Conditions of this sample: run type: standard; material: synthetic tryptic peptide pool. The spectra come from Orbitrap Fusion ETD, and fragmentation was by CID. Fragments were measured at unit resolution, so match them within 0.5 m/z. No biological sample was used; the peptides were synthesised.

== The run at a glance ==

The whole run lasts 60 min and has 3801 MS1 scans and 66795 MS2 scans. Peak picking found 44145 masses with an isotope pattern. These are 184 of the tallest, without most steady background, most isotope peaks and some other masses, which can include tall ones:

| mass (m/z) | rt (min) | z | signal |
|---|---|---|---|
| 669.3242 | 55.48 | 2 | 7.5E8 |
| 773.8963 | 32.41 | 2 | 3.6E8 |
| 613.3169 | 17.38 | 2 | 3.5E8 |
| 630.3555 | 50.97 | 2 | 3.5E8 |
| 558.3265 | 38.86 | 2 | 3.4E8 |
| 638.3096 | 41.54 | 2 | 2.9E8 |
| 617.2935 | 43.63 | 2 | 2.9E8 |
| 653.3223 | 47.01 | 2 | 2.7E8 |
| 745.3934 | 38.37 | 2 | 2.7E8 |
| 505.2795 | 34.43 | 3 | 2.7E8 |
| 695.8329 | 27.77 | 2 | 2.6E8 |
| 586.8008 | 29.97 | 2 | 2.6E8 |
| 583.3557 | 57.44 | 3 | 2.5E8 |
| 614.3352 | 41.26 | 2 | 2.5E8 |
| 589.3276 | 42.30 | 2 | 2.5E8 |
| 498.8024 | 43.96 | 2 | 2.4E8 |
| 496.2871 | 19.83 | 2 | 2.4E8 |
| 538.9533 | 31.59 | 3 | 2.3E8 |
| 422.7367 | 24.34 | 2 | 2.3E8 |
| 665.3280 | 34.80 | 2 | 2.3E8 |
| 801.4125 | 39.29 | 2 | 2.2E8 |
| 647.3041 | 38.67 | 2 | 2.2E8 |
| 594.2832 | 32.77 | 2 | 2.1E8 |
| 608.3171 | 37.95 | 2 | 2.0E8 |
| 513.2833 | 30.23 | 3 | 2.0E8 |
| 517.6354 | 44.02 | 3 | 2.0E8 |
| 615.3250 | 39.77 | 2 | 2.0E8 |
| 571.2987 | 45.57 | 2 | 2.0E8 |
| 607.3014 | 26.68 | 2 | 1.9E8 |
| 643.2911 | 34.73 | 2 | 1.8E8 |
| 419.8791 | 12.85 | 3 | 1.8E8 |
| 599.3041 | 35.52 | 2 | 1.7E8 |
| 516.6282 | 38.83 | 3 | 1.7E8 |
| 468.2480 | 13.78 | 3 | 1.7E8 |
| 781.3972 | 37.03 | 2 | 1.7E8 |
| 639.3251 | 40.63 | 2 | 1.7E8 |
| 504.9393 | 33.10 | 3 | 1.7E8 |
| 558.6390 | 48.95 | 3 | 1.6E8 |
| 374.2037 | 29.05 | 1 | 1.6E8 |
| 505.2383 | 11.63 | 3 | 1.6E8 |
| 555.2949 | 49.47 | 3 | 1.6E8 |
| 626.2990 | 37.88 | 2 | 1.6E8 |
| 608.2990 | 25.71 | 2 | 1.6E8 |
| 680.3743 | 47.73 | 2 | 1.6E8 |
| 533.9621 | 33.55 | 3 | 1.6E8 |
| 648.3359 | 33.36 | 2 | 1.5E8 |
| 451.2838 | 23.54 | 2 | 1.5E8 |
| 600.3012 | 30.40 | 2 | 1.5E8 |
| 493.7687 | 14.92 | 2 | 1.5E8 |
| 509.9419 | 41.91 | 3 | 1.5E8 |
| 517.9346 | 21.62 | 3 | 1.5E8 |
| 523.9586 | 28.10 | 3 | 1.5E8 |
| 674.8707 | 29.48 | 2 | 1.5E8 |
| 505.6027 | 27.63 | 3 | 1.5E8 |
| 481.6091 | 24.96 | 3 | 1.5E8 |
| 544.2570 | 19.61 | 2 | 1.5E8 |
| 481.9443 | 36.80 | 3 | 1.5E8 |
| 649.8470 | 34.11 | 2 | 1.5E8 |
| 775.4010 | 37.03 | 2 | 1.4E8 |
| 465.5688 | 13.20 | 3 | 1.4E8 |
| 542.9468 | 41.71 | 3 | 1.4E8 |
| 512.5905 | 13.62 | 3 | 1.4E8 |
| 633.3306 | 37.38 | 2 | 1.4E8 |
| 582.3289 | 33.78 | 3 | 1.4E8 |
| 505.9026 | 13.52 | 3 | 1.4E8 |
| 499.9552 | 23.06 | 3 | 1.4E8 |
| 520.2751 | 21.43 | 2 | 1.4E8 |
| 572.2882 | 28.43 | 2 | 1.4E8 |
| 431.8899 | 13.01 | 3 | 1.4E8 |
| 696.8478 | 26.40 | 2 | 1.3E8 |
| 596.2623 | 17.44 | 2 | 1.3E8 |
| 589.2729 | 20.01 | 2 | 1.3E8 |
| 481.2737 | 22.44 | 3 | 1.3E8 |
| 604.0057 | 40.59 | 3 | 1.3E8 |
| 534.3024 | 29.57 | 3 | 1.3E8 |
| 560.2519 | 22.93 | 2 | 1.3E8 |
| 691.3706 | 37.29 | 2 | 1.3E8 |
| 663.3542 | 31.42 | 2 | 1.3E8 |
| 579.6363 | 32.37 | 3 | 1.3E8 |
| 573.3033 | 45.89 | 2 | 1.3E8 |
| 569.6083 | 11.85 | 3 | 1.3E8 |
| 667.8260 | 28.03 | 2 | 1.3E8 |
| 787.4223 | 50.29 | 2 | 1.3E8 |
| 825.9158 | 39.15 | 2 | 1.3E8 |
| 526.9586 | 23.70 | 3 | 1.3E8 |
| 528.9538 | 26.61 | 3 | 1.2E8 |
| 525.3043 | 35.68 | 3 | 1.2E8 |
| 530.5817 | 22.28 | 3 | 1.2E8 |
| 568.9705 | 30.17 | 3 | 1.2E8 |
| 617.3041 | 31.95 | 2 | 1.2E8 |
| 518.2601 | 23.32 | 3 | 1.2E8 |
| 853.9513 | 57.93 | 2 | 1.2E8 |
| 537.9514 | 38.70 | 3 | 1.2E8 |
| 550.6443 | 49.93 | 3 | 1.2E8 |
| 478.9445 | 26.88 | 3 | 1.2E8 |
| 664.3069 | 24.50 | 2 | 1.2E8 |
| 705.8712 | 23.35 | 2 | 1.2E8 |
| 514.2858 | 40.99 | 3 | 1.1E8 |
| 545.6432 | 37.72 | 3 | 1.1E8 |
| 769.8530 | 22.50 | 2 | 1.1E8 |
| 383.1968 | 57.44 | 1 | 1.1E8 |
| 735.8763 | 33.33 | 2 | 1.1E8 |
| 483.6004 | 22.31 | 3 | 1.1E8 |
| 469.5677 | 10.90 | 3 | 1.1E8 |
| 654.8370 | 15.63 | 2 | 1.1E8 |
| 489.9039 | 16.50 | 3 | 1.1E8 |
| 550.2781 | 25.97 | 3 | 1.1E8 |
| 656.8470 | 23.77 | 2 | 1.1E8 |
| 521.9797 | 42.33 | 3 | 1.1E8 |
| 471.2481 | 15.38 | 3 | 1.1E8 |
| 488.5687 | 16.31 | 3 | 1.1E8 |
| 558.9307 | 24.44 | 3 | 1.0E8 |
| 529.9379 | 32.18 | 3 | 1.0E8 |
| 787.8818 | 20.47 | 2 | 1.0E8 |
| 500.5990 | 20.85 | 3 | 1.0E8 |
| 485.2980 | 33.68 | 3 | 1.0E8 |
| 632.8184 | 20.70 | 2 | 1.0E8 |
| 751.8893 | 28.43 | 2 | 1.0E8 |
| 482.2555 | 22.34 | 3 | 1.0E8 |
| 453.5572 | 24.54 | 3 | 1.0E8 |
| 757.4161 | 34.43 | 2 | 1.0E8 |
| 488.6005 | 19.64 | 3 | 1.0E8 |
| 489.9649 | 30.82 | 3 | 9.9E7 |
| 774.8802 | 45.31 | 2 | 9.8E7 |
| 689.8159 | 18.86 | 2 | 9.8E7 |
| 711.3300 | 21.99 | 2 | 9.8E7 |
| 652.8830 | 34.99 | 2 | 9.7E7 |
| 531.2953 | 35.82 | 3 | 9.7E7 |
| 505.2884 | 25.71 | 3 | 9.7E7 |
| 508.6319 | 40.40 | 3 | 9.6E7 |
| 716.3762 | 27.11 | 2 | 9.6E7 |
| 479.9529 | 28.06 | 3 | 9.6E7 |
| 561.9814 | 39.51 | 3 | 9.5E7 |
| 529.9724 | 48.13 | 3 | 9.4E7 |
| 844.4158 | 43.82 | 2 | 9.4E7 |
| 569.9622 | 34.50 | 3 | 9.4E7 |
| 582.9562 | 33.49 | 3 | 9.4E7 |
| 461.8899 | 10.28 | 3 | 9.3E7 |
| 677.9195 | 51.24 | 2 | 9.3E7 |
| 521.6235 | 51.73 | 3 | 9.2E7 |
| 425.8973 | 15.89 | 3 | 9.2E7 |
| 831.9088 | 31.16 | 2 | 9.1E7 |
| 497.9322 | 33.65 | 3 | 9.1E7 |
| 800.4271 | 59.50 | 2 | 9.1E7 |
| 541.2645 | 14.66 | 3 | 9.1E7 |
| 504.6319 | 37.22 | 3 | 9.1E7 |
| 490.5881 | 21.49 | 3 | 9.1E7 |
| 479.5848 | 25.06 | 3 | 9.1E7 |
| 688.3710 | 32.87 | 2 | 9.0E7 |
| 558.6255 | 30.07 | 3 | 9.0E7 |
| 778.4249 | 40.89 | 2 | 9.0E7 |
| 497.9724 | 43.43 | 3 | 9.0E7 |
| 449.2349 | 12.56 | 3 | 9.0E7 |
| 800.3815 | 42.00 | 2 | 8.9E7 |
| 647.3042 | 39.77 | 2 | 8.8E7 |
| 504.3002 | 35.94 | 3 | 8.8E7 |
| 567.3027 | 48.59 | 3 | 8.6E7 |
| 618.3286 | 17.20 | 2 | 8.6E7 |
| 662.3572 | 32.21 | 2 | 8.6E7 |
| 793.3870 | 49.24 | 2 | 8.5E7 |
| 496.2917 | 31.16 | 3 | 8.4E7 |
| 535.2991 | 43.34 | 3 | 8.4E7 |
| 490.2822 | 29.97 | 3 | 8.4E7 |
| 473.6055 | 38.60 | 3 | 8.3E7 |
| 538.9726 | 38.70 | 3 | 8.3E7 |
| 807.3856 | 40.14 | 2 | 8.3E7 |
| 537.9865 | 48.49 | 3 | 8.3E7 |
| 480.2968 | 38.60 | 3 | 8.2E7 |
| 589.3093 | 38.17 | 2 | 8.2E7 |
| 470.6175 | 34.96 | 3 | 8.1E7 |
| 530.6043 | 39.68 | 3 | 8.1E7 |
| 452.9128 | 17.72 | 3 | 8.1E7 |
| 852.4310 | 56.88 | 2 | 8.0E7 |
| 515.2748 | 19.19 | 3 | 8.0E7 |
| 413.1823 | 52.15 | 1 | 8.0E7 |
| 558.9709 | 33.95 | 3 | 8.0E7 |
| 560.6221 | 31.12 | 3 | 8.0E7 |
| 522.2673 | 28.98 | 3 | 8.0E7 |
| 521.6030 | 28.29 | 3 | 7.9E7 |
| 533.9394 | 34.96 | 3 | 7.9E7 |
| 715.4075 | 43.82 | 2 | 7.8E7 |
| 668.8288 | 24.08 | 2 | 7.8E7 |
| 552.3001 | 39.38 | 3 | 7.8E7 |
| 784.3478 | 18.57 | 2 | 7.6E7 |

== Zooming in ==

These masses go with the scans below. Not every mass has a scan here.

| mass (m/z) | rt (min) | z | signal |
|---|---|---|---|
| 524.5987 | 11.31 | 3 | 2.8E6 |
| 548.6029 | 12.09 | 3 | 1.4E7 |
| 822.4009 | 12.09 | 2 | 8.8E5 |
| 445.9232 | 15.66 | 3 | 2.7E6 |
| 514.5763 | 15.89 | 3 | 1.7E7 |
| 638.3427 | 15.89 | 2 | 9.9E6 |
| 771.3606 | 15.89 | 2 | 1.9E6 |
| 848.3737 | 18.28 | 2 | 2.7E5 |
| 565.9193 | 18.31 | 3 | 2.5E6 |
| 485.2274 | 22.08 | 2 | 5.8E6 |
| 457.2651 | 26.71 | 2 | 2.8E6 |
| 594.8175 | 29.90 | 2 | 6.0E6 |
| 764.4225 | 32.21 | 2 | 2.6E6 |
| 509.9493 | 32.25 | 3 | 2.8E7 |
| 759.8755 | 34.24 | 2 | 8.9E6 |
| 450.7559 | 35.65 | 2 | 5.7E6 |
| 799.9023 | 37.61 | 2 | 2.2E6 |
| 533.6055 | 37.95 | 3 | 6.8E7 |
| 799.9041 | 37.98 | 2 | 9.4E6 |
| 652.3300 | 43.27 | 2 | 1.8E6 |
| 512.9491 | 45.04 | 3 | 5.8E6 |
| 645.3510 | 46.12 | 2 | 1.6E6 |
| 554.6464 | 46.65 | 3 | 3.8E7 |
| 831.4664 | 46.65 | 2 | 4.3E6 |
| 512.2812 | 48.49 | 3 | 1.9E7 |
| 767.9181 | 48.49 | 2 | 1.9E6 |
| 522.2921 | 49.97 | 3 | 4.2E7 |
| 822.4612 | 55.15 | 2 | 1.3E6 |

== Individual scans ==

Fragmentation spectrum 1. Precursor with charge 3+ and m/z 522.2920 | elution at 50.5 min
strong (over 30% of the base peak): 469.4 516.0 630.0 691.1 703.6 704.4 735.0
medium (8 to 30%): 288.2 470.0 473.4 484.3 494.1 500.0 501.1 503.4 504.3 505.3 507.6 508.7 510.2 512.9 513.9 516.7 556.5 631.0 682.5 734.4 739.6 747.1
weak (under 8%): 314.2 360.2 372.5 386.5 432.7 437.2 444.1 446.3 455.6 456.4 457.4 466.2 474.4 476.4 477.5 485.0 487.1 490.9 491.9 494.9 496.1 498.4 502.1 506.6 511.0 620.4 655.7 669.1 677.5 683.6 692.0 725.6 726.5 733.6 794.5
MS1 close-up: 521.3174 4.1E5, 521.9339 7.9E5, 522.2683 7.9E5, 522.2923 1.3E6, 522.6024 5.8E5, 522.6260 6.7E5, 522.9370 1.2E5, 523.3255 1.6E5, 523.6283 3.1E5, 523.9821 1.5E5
First choice: not identified

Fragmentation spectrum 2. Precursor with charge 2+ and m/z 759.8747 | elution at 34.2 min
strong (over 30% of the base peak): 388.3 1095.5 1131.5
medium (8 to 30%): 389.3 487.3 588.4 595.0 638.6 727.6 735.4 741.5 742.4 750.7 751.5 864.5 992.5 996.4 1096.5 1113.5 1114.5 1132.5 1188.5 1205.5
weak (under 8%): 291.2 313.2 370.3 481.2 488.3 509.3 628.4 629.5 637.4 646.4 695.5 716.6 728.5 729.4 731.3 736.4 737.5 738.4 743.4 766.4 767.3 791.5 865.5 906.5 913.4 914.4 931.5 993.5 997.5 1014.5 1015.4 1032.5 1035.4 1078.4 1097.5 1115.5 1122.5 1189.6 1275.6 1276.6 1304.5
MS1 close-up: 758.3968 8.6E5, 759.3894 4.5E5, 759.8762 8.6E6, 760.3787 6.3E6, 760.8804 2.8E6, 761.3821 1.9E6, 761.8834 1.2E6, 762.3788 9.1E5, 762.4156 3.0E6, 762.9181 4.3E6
First choice: ENSPVQEFTVPGSK, 99%
Assignments: y3 291.2; b3-H2O 313.2; y4-H2O 370.3; y4 388.3; y4 iso1 389.3; y5 487.3; y5 iso1 488.3; b5-H2O 509.3; y6 588.4; y11++ 595.0; b6-H2O 637.4; y12++ 638.6; y13++ 695.5; y7 735.4; y7 iso1 736.4; precursor-H2O++ 750.7; b7-H2O 766.4; y8 864.5; y8 iso1 865.5; b8-H2O 913.4; b8 931.5; y9 992.5; y9 iso1 993.5; b9-H2O 1014.5; b9-NH3 1015.4; b9 1032.5; b10-H2O 1113.5; b10-NH3 1114.5; b10-NH3 iso1 1115.5; b10 1131.5; b10 iso1 1132.5; y11 1188.5; y11 iso1 1189.6; y12 1275.6; y12 iso1 1276.6

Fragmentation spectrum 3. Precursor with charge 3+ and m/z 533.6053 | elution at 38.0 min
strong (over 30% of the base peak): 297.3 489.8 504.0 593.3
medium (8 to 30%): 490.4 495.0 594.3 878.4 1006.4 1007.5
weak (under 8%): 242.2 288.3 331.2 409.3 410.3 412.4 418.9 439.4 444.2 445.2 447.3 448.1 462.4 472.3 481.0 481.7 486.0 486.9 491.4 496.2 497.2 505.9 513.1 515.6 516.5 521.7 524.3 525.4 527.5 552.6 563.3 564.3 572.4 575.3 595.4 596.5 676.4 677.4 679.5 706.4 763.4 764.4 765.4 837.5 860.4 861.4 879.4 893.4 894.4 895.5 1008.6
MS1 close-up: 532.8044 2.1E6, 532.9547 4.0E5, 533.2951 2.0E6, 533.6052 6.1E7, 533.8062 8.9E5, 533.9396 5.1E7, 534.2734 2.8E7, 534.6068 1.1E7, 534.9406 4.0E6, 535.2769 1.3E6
First choice: LKTEGFC(cam)GLPSFSR, 99%
Assignments: b2 242.2; y5++ 297.3; y3 409.3; y3 iso1 410.3; b7++ 418.9; b8++ 447.3; y8++ 462.4; b9-H2O++ 495.0; y4 496.2; y4 iso1 497.2; b9++ 504.0; y5-H2O 575.3; y5 593.3; y5 iso1 594.3; b6 676.4; b6 iso1 677.4; y12++ 679.5; y7 763.4; y7 iso1 764.4; b8 893.4; b8 iso1 894.4; b9 1006.4; b9 iso1 1007.5

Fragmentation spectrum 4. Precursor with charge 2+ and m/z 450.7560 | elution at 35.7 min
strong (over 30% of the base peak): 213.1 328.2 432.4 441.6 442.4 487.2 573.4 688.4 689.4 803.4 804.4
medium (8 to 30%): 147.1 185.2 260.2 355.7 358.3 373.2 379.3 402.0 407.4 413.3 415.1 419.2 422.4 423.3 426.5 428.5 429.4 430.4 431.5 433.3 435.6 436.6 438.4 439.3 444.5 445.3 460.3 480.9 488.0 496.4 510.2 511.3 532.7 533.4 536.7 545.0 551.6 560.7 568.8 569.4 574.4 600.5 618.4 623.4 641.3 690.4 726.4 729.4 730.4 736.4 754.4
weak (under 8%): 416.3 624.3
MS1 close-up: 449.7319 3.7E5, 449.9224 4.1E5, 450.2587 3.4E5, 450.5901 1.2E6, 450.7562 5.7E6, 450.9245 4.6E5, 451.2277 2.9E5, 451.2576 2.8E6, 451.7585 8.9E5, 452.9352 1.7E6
First choice: PDDLSLLK, 99%
Assignments: y1 147.1; a2 185.2; b2 213.1; y2 260.2; b3 328.2; y3 373.2; precursor-H2O++ 441.6; y4 460.3; b5-H2O 510.2; y5 573.4; y5 iso1 574.4; b6 641.3; y6 688.4; b7-H2O 736.4; b7 754.4; y7 803.4; y7 iso1 804.4

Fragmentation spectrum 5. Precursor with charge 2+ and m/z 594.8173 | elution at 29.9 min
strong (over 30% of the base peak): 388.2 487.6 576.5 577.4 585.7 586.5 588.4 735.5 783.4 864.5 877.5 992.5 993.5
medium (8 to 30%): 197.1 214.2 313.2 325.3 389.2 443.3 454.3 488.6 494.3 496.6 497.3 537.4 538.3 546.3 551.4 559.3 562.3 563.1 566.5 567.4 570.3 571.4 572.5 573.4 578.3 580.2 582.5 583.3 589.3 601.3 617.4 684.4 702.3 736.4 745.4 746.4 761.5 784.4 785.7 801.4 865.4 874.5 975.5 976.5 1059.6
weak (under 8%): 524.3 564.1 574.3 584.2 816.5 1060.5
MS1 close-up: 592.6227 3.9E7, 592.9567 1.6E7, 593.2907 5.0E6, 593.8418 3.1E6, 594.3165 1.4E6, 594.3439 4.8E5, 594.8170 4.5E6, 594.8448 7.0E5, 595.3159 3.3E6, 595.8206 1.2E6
Against scan 2, this peptide measures about 330.11 Da lighter. Recurring here: scan 2's y4, y6, y7, y8 and y9. Shifted by that mass: scan 2's b8 to 601.3 (b5 here), b9 to 702.3 (b6 here), b10 to 801.4 (b7 here).
First choice: PVQEFTVPGSK, 99%
Assignments: b2 197.1; b3 325.3; y4 388.2; y4 iso1 389.2; b4 454.3; y10++ 546.3; a5 573.4; b5-H2O 583.3; precursor-H2O++ 585.7; y6 588.4; y6 iso1 589.3; b5 601.3; b6-H2O 684.4; b6 702.3; y7 735.5; y7 iso1 736.4; b7-H2O 783.4; b7 801.4; y8 864.5; y8 iso1 865.4; y9-NH3 975.5; y9-NH3 iso1 976.5; y9 992.5; y9 iso1 993.5

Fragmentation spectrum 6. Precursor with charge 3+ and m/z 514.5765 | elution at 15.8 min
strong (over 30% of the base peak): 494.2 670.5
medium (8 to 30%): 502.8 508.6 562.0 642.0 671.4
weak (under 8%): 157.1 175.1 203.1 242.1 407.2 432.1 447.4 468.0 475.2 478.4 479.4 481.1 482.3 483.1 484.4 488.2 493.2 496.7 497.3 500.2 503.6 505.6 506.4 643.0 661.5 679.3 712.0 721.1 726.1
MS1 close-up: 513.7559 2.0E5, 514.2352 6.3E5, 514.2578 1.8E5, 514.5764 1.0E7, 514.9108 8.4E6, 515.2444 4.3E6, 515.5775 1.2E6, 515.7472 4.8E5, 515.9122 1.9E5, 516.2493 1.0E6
First choice: TTGC(cam)STASGRTWTR, 99%
Assignments: b2 203.1; y8++ 468.0; precursor-H2O+++ 508.6; y10++ 562.0; y11++ 642.0; y12++ 670.5; y13-H2O++ 712.0; y13++ 721.1

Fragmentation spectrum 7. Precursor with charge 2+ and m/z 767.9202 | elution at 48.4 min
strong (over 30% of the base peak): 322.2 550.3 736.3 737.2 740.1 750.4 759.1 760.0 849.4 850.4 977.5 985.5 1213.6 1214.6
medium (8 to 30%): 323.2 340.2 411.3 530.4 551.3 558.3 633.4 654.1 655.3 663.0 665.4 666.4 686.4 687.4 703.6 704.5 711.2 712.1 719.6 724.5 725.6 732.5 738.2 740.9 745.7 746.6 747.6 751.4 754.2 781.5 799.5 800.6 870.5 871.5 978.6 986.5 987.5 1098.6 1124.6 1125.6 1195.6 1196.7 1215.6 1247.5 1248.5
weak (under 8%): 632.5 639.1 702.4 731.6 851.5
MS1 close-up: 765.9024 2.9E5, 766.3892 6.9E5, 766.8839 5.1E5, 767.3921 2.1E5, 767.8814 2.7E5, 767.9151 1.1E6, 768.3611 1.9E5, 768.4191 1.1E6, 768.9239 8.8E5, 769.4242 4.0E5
First choice: PLEAFKLADLDFR, 99%
Assignments: y2 322.2; b3 340.2; b4 411.3; a5 530.4; y4 550.3; y4 iso1 551.3; b5 558.3; y11++ 663.0; y5 665.4; y5 iso1 666.4; b6 686.4; b6 iso1 687.4; y12++ 719.6; y6 736.3; precursor-H2O++ 759.1; b7-H2O 781.5; b7 799.5; y7 849.4; y7 iso1 850.4; b8 870.5; b8 iso1 871.5; y8 977.5; y8 iso1 978.6; b9 985.5; b9 iso1 986.5; b10 1098.6; y9 1124.6; y9 iso1 1125.6; y10 1195.6; y10 iso1 1196.7; b11 1213.6; b11 iso1 1214.6

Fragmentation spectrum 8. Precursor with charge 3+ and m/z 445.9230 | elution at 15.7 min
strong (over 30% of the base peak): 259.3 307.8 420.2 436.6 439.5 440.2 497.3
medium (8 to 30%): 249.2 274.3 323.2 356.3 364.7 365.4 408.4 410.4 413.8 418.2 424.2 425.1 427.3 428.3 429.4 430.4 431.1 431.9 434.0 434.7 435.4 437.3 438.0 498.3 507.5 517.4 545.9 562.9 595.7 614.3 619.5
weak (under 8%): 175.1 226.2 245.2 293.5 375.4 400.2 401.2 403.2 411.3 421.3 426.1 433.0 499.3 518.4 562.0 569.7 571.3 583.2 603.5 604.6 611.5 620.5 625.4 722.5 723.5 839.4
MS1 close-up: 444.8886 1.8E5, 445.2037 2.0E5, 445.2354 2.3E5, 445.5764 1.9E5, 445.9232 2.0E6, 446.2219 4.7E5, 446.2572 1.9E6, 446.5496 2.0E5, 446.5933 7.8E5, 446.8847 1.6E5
First choice: PPQPPPPQPPRK, 99%
Assignments: y4++ 249.2; b5++ 259.3; b6++ 307.8; b3 323.2; b7++ 356.3; y3 400.2; b4-NH3 403.2; y7++ 410.4; y11+++ 413.8; b4 or b8++ 420.2; precursor-H2O+++ 440.2; y4 497.3; y4 iso1 498.3; y9++ 507.5; b5 or b10++ 517.4; y10++ 571.3; b11++ 595.7; b6 614.3; y5 625.4; y6 722.5; b8 839.4

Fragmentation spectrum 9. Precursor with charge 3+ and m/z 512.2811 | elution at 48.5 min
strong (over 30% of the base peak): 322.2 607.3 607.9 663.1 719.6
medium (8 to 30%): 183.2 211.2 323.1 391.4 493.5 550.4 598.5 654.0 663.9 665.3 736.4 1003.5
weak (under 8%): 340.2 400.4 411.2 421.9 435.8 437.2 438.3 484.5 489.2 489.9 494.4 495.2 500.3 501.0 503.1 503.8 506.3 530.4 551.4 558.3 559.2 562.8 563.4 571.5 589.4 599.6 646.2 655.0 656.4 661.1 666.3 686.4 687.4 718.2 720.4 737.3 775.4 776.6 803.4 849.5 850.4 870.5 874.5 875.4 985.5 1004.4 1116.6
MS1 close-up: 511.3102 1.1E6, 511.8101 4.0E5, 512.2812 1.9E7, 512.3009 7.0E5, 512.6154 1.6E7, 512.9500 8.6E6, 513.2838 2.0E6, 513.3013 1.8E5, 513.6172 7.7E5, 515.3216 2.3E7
The same neutral mass as scan 7, at another charge and at about the same time. The peaks in common include that scan's b9, y2, y4, y5, y6, y7, y11++ and y12++.
First choice: PLEAFKLADLDFR, 99%
Assignments: a2 183.2; b2 211.2; y2 322.2; b3 340.2; b7-H2O++ 391.4; b7++ 400.4; b4 411.2; b8++ 435.8; y3 437.2; y3 iso1 438.3; b9++ 493.5; y4 550.4; y4 iso1 551.4; b5 558.3; b5 iso1 559.2; y9++ 562.8; y10++ or b11-H2O++ 598.5; b11++ 607.3; y11-H2O++ 654.0; y11++ 663.1; y5 665.3; y5 iso1 666.3; b6 686.4; b6 iso1 687.4; y12++ 719.6; y6 736.4; y6 iso1 737.3; y7 849.5; y7 iso1 850.4; b8 870.5; b9 985.5

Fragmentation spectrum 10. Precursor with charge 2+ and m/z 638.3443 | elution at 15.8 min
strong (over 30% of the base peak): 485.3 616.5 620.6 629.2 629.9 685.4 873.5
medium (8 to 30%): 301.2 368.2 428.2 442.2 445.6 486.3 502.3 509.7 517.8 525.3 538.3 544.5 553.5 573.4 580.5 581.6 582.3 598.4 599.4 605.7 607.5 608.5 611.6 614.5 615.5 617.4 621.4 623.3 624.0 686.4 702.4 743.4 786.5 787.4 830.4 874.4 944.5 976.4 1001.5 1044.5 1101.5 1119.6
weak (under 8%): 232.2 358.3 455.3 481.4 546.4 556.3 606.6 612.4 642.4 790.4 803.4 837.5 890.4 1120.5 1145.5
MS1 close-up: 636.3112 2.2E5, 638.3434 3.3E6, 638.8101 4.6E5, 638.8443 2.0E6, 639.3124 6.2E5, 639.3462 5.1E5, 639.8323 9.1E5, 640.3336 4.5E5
First choice: LGSGASTSLGGRGR, 99%
Assignments: y2 232.2; a5 358.3; b5-H2O 368.2; y4-NH3 428.2; b6-H2O 455.3; y10++ 481.4; y5-NH3 485.3; y5-NH3 iso1 486.3; y5 502.3; y11++ 509.7; a7 546.4; y12++ 553.5; b7-H2O 556.3; y6-NH3 598.4; y6-NH3 iso1 599.4; precursor-H2O++ 629.2; y7-NH3 685.4; y7-NH3 iso1 686.4; y7 702.4; y8-NH3 786.5; y8-NH3 iso1 787.4; y9 890.4; y10-NH3 944.5; y11-NH3 1001.5; b12 1044.5; b13 1101.5; y13-NH3 1145.5

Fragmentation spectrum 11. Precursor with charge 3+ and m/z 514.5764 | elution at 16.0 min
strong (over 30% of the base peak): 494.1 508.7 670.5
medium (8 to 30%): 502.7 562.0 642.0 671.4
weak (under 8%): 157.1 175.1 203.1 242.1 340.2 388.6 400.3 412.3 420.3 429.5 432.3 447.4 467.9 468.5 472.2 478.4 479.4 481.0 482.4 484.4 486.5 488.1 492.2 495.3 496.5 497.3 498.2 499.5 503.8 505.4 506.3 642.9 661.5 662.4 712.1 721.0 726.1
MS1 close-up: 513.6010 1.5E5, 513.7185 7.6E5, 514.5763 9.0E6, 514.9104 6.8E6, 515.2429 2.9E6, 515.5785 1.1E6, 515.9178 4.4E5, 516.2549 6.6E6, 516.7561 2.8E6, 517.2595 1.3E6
Same precursor as scan 6 and at about the same time. The peaks in common include that scan's b2, y10++, y11++, y12++ and y13++.
First choice: TTGC(cam)STASGRTWTR, 99%
Assignments: b2 203.1; precursor-H2O+++ 508.7; y10++ 562.0; y11++ 642.0; y12++ 670.5; y13++ 721.0

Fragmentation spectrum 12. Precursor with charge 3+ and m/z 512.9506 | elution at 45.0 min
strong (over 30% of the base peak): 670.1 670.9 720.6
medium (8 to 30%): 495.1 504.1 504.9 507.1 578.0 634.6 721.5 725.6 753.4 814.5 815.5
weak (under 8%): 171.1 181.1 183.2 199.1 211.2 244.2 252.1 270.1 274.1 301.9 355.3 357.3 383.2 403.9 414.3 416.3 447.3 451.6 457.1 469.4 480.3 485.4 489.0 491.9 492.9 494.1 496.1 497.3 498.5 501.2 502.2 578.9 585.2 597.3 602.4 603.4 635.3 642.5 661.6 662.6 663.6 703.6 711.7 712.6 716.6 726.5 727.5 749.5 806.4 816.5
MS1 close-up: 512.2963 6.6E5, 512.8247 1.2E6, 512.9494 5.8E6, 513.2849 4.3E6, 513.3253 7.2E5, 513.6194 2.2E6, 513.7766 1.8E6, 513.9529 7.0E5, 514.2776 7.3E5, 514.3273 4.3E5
First choice: PTALFNSGFWLKR, 99%
Assignments: a2 171.1; b2 199.1; b3 270.1; b4 383.2; y3 416.3; y8++ 504.1; precursor-H2O+++ 507.1; y9++ 578.0; y4 602.4; y10++ 634.6; y11++ 670.1; y12++ 720.6; y5 749.5; y6 806.4

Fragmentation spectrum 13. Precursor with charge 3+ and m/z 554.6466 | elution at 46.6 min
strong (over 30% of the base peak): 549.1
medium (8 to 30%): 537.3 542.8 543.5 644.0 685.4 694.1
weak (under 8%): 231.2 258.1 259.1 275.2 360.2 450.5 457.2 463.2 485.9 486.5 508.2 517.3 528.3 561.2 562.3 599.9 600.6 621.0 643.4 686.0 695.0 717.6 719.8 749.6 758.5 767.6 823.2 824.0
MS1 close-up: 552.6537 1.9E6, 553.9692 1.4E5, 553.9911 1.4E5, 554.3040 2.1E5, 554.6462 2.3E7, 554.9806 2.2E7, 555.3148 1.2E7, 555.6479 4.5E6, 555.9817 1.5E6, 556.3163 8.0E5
First choice: QFTSDIALRLLEQK, 99%
Assignments: y2 275.2; b3-NH3 360.2; y12+++ 463.2; y8++ 485.9; y9++ 542.8; b5-H2O 561.2; b5-H2O iso1 562.3; y10++ 599.9; y11++ 643.4; y12++ 694.1; b13-H2O++ 749.6

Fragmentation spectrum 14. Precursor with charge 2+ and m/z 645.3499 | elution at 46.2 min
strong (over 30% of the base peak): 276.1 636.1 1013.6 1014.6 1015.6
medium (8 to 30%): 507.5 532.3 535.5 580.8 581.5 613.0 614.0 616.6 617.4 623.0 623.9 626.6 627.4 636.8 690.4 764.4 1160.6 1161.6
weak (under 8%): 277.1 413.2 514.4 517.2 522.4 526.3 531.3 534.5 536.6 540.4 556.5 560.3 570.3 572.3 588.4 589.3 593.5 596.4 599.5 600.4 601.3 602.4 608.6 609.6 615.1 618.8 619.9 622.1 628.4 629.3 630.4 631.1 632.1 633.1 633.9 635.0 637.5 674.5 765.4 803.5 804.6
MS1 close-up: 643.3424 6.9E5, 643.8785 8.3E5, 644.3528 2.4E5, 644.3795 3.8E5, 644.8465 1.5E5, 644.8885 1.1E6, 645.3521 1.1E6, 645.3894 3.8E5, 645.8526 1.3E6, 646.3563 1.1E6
First choice: ILDAIFKNVPC(cam), 99%
Assignments: y2 276.1; b4 413.2; b5 526.3; y9++ 532.3; y5 617.4; precursor-H2O++ 636.1; y6 764.4; y6 iso1 765.4; b9 1014.6; b9 iso1 1015.6

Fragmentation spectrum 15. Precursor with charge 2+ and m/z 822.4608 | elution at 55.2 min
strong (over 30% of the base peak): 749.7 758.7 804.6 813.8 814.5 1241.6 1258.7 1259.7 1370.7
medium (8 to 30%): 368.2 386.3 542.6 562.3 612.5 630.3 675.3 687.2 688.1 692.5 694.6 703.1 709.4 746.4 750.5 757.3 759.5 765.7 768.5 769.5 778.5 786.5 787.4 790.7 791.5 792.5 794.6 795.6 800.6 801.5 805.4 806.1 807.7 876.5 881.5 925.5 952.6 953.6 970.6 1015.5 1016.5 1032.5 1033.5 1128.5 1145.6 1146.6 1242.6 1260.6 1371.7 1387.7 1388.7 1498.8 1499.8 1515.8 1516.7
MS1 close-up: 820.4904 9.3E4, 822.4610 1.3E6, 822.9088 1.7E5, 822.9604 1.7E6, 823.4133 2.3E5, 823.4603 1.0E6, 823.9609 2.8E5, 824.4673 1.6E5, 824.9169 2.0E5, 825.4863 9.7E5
First choice: unidentified

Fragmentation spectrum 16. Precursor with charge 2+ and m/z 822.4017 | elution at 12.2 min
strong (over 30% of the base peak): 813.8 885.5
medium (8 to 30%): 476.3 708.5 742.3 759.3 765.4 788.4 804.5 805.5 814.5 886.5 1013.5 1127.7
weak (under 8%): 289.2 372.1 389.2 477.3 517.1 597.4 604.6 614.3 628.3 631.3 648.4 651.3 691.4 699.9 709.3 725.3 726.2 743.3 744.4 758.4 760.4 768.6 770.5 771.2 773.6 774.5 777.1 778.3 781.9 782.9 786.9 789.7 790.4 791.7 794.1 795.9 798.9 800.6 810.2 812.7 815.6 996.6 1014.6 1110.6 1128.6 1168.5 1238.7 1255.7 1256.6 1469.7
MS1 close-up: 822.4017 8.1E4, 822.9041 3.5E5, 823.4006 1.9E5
First choice: NNC(cam)QNQPPSKSTIR, 99%
Assignments: b3-NH3 372.1; y4 476.3; y4 iso1 477.3; b4 517.1; b5-NH3 614.3; b5 631.3; y6 691.4; y12++ 708.5; b6-NH3 742.3; b6-NH3 iso1 743.3; b6 759.3; b6 iso1 760.4; y13++ 765.4; y7-H2O 770.5; y7 788.4; precursor-H2O++ 813.8; y8 885.5; y8 iso1 886.5; y9-NH3 996.6; y9 1013.5; y9 iso1 1014.6; y10-NH3 1110.6; y10 1127.7; y10 iso1 1128.6; b10 1168.5; b13 1469.7

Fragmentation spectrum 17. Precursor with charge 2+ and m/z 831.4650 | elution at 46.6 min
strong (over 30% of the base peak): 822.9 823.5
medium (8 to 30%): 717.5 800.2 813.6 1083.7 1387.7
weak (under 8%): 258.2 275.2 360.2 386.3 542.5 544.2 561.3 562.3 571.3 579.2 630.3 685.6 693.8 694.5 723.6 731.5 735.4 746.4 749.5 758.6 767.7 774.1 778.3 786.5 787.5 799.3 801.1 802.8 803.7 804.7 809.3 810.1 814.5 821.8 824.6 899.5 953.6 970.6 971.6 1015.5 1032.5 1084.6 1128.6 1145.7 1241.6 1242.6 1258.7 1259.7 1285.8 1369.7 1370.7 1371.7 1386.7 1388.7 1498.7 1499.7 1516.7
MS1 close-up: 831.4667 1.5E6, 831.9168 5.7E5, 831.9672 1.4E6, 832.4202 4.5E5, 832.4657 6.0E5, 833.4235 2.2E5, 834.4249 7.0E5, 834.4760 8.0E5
The same neutral mass as scan 13, in a different charge state and at about the same time. Recurring here: scan 13's y2, y9++ and y12++.
First choice: QFTSDIALRLLEQK, 99%
Assignments: y2 275.2; y3-H2O 386.3; y9++ 542.5; b5-H2O 561.3; b5 579.2; y5 630.3; y12++ 693.8; y13++ 767.7; y6 786.5; y6 iso1 787.5; precursor-H2O++ 822.9; y7 899.5; y8 970.6; y8 iso1 971.6; b9-NH3 1015.5; b9 1032.5; y9 1083.7; y9 iso1 1084.6; b10-NH3 1128.6; b10 1145.7; b11-NH3 1241.6; b11-NH3 iso1 1242.6; b11 1258.7; b11 iso1 1259.7; b12-NH3 1370.7; b12-NH3 iso1 1371.7; y12 1386.7; b12 1387.7; b12 iso1 1388.7

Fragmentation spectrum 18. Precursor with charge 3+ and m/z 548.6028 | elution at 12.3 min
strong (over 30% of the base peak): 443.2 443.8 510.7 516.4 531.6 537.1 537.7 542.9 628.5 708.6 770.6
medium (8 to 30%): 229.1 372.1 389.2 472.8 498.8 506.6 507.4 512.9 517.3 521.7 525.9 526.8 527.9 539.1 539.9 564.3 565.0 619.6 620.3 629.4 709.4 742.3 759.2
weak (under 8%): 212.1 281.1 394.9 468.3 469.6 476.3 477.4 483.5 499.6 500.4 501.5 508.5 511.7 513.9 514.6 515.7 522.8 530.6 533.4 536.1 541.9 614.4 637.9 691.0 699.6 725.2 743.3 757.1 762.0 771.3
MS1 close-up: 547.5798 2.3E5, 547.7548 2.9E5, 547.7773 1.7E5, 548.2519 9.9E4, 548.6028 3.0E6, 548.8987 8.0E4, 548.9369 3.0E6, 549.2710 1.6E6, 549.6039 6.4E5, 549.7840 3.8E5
Same neutral mass as scan 16, in a different charge state and at about the same time. Recurring here: scan 16's b6, y4 and y12++.
First choice: NNC(cam)QNQPPSKSTIR, 99%
Assignments: b2-NH3 212.1; b2 229.1; b3-NH3 or y3-NH3 372.1; y3 or b3 389.2; y7++ 394.9; y8++ 443.2; y12+++ 472.8; y4 476.3; y9++ 507.4; y13+++ 510.7; precursor-H2O+++ 542.9; y10++ 564.3; y11++ or b11++ 628.5; y12++ 708.6; b6-NH3 742.3; b6-NH3 iso1 743.3; b6 759.2

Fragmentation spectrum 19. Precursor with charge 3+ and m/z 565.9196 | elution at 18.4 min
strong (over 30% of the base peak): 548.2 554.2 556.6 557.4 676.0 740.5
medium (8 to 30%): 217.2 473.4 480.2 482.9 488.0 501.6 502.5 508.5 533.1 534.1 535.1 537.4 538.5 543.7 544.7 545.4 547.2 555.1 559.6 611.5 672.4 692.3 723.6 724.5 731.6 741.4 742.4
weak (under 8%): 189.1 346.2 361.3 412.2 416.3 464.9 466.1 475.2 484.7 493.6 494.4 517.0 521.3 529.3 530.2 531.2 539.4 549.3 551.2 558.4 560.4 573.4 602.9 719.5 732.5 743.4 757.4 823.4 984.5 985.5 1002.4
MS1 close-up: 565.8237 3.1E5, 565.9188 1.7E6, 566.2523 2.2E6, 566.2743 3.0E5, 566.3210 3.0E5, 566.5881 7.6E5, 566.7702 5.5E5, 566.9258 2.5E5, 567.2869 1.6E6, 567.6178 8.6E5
First choice: EESENRQMM(ox)EQLR, 95%
Assignments: b3 346.2; y6++ 412.2; y3 416.3; b4 475.2; y11+++ 480.2; y4 545.4; y8++ 554.2; y9++ 611.5; y10++ 676.0; y5 692.3; y11++ 719.5; y6 823.4

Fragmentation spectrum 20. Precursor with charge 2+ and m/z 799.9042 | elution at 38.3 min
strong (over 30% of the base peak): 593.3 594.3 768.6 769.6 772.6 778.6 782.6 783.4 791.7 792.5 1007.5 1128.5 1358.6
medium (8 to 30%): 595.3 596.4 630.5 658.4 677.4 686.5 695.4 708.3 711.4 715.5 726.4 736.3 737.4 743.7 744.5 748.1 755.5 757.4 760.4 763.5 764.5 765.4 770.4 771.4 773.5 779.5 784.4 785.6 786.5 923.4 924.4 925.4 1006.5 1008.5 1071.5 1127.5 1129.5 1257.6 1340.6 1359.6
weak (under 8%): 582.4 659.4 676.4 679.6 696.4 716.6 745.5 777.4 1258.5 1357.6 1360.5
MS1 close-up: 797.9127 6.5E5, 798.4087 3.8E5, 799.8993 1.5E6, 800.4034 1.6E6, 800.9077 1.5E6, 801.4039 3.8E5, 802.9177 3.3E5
The same neutral mass as scan 3, in a different charge state and at about the same time. Recurring here: scan 3's b6, b9, y5, y7 and y12++.
First choice: LKTEGFC(cam)GLPSFSR, 99%
Assignments: y5 593.3; b6-H2O 658.4; b6 676.4; y12++ 679.6; y13++ 743.7; y7 763.5; y8 923.4; b9 1006.5; y10 1127.5; y12-NH3 1340.6; y12 1357.6

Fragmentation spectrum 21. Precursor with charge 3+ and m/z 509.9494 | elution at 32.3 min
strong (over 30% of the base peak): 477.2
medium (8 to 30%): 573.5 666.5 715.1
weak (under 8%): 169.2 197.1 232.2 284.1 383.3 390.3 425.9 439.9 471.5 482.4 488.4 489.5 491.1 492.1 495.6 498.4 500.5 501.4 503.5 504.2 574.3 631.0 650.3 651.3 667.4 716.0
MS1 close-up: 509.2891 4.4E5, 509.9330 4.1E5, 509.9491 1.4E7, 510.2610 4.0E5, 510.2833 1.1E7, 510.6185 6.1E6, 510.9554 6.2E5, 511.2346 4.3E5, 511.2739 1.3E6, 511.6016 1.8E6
First choice: VPADLRLISAQGC(cam)K, 90%
Assignments: b8++ 439.9; y13+++ 477.2; precursor-H2O+++ 504.2; y10++ 573.5; y11++ 631.0; y6 650.3; y6 iso1 651.3; y12++ 666.5; y13++ 715.1

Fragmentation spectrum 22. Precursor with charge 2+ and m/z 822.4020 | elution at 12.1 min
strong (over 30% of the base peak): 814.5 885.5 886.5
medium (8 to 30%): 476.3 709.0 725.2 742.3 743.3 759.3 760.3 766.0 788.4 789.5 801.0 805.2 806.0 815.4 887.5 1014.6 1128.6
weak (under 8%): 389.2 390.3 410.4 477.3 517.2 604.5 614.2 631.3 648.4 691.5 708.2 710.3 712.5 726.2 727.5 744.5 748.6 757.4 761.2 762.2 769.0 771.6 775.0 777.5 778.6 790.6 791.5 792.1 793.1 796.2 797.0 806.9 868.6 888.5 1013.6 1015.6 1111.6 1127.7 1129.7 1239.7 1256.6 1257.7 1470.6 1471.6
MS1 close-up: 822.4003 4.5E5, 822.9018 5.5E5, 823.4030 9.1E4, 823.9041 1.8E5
The same precursor as scan 16 and at about the same time. Recurring here: scan 16's b5, b6, y4, y6, y7, y8, y9 and y10.
First choice: NNC(cam)QNQPPSKSTIR, 99%
Assignments: y4 476.3; b4 517.2; y5 604.5; b5-NH3 614.2; b5 631.3; y6 691.5; b6-NH3 742.3; b6 759.3; y7 788.4; y8-NH3 868.6; y8 885.5; y9 1013.6; y10 1127.7

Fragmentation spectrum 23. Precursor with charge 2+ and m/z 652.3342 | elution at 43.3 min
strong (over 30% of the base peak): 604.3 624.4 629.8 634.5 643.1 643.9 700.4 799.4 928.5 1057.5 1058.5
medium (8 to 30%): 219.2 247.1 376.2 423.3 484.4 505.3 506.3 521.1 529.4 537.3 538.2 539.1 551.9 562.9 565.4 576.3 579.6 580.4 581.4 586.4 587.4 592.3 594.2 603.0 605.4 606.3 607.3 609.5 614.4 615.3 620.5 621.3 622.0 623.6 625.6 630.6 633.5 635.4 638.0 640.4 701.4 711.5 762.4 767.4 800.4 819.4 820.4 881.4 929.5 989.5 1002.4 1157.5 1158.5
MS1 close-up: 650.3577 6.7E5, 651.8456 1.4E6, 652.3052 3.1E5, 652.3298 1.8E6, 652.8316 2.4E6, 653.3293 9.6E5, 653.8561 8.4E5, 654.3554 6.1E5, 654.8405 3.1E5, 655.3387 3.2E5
First choice: VFEEVYNYLK, 99%
Assignments: a2 219.2; b2 247.1; b3 376.2; y3 423.3; b4 505.3; b4 iso1 506.3; y8++ 529.4; y4 537.3; y4 iso1 538.2; a5 576.3; y9++ 603.0; b5 604.3; b5 iso1 605.4; precursor-H2O++ 643.1; y5 700.4; y5 iso1 701.4; b6 767.4; y6 799.4; y6 iso1 800.4; b7 881.4; y7 928.5; y7 iso1 929.5; y8 1057.5; y8 iso1 1058.5; b9 1157.5; b9 iso1 1158.5

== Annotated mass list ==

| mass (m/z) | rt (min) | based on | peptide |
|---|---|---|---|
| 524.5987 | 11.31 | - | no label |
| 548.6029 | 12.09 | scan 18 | NNC(cam)QNQPPSKSTIR |
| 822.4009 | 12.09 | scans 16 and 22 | NNC(cam)QNQPPSKSTIR |
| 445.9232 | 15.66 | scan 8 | PPQPPPPQPPRK |
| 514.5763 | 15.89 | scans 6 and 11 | TTGC(cam)STASGRTWTR |
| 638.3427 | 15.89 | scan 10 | LGSGASTSLGGRGR |
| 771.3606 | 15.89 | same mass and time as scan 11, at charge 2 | TTGC(cam)STASGRTWTR |
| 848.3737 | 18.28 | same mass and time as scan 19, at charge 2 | EESENRQMM(ox)EQLR |
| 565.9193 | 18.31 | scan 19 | EESENRQMM(ox)EQLR |
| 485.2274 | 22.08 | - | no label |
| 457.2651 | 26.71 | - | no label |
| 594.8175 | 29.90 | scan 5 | PVQEFTVPGSK |
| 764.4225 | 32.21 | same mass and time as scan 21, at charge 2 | VPADLRLISAQGC(cam)K |
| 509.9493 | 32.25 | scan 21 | VPADLRLISAQGC(cam)K |
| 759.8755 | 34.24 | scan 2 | ENSPVQEFTVPGSK |
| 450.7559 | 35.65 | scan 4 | PDDLSLLK |
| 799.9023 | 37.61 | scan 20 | LKTEGFC(cam)GLPSFSR |
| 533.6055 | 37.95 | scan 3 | LKTEGFC(cam)GLPSFSR |
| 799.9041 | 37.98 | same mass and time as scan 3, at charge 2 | LKTEGFC(cam)GLPSFSR |
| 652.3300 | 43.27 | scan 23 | VFEEVYNYLK |
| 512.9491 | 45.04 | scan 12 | PTALFNSGFWLKR |
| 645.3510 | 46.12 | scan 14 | ILDAIFKNVPC(cam) |
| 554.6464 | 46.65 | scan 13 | QFTSDIALRLLEQK |
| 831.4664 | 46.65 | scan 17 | QFTSDIALRLLEQK |
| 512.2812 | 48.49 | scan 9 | PLEAFKLADLDFR |
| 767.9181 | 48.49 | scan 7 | PLEAFKLADLDFR |
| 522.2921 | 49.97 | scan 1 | no label |
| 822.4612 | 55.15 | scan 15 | no label |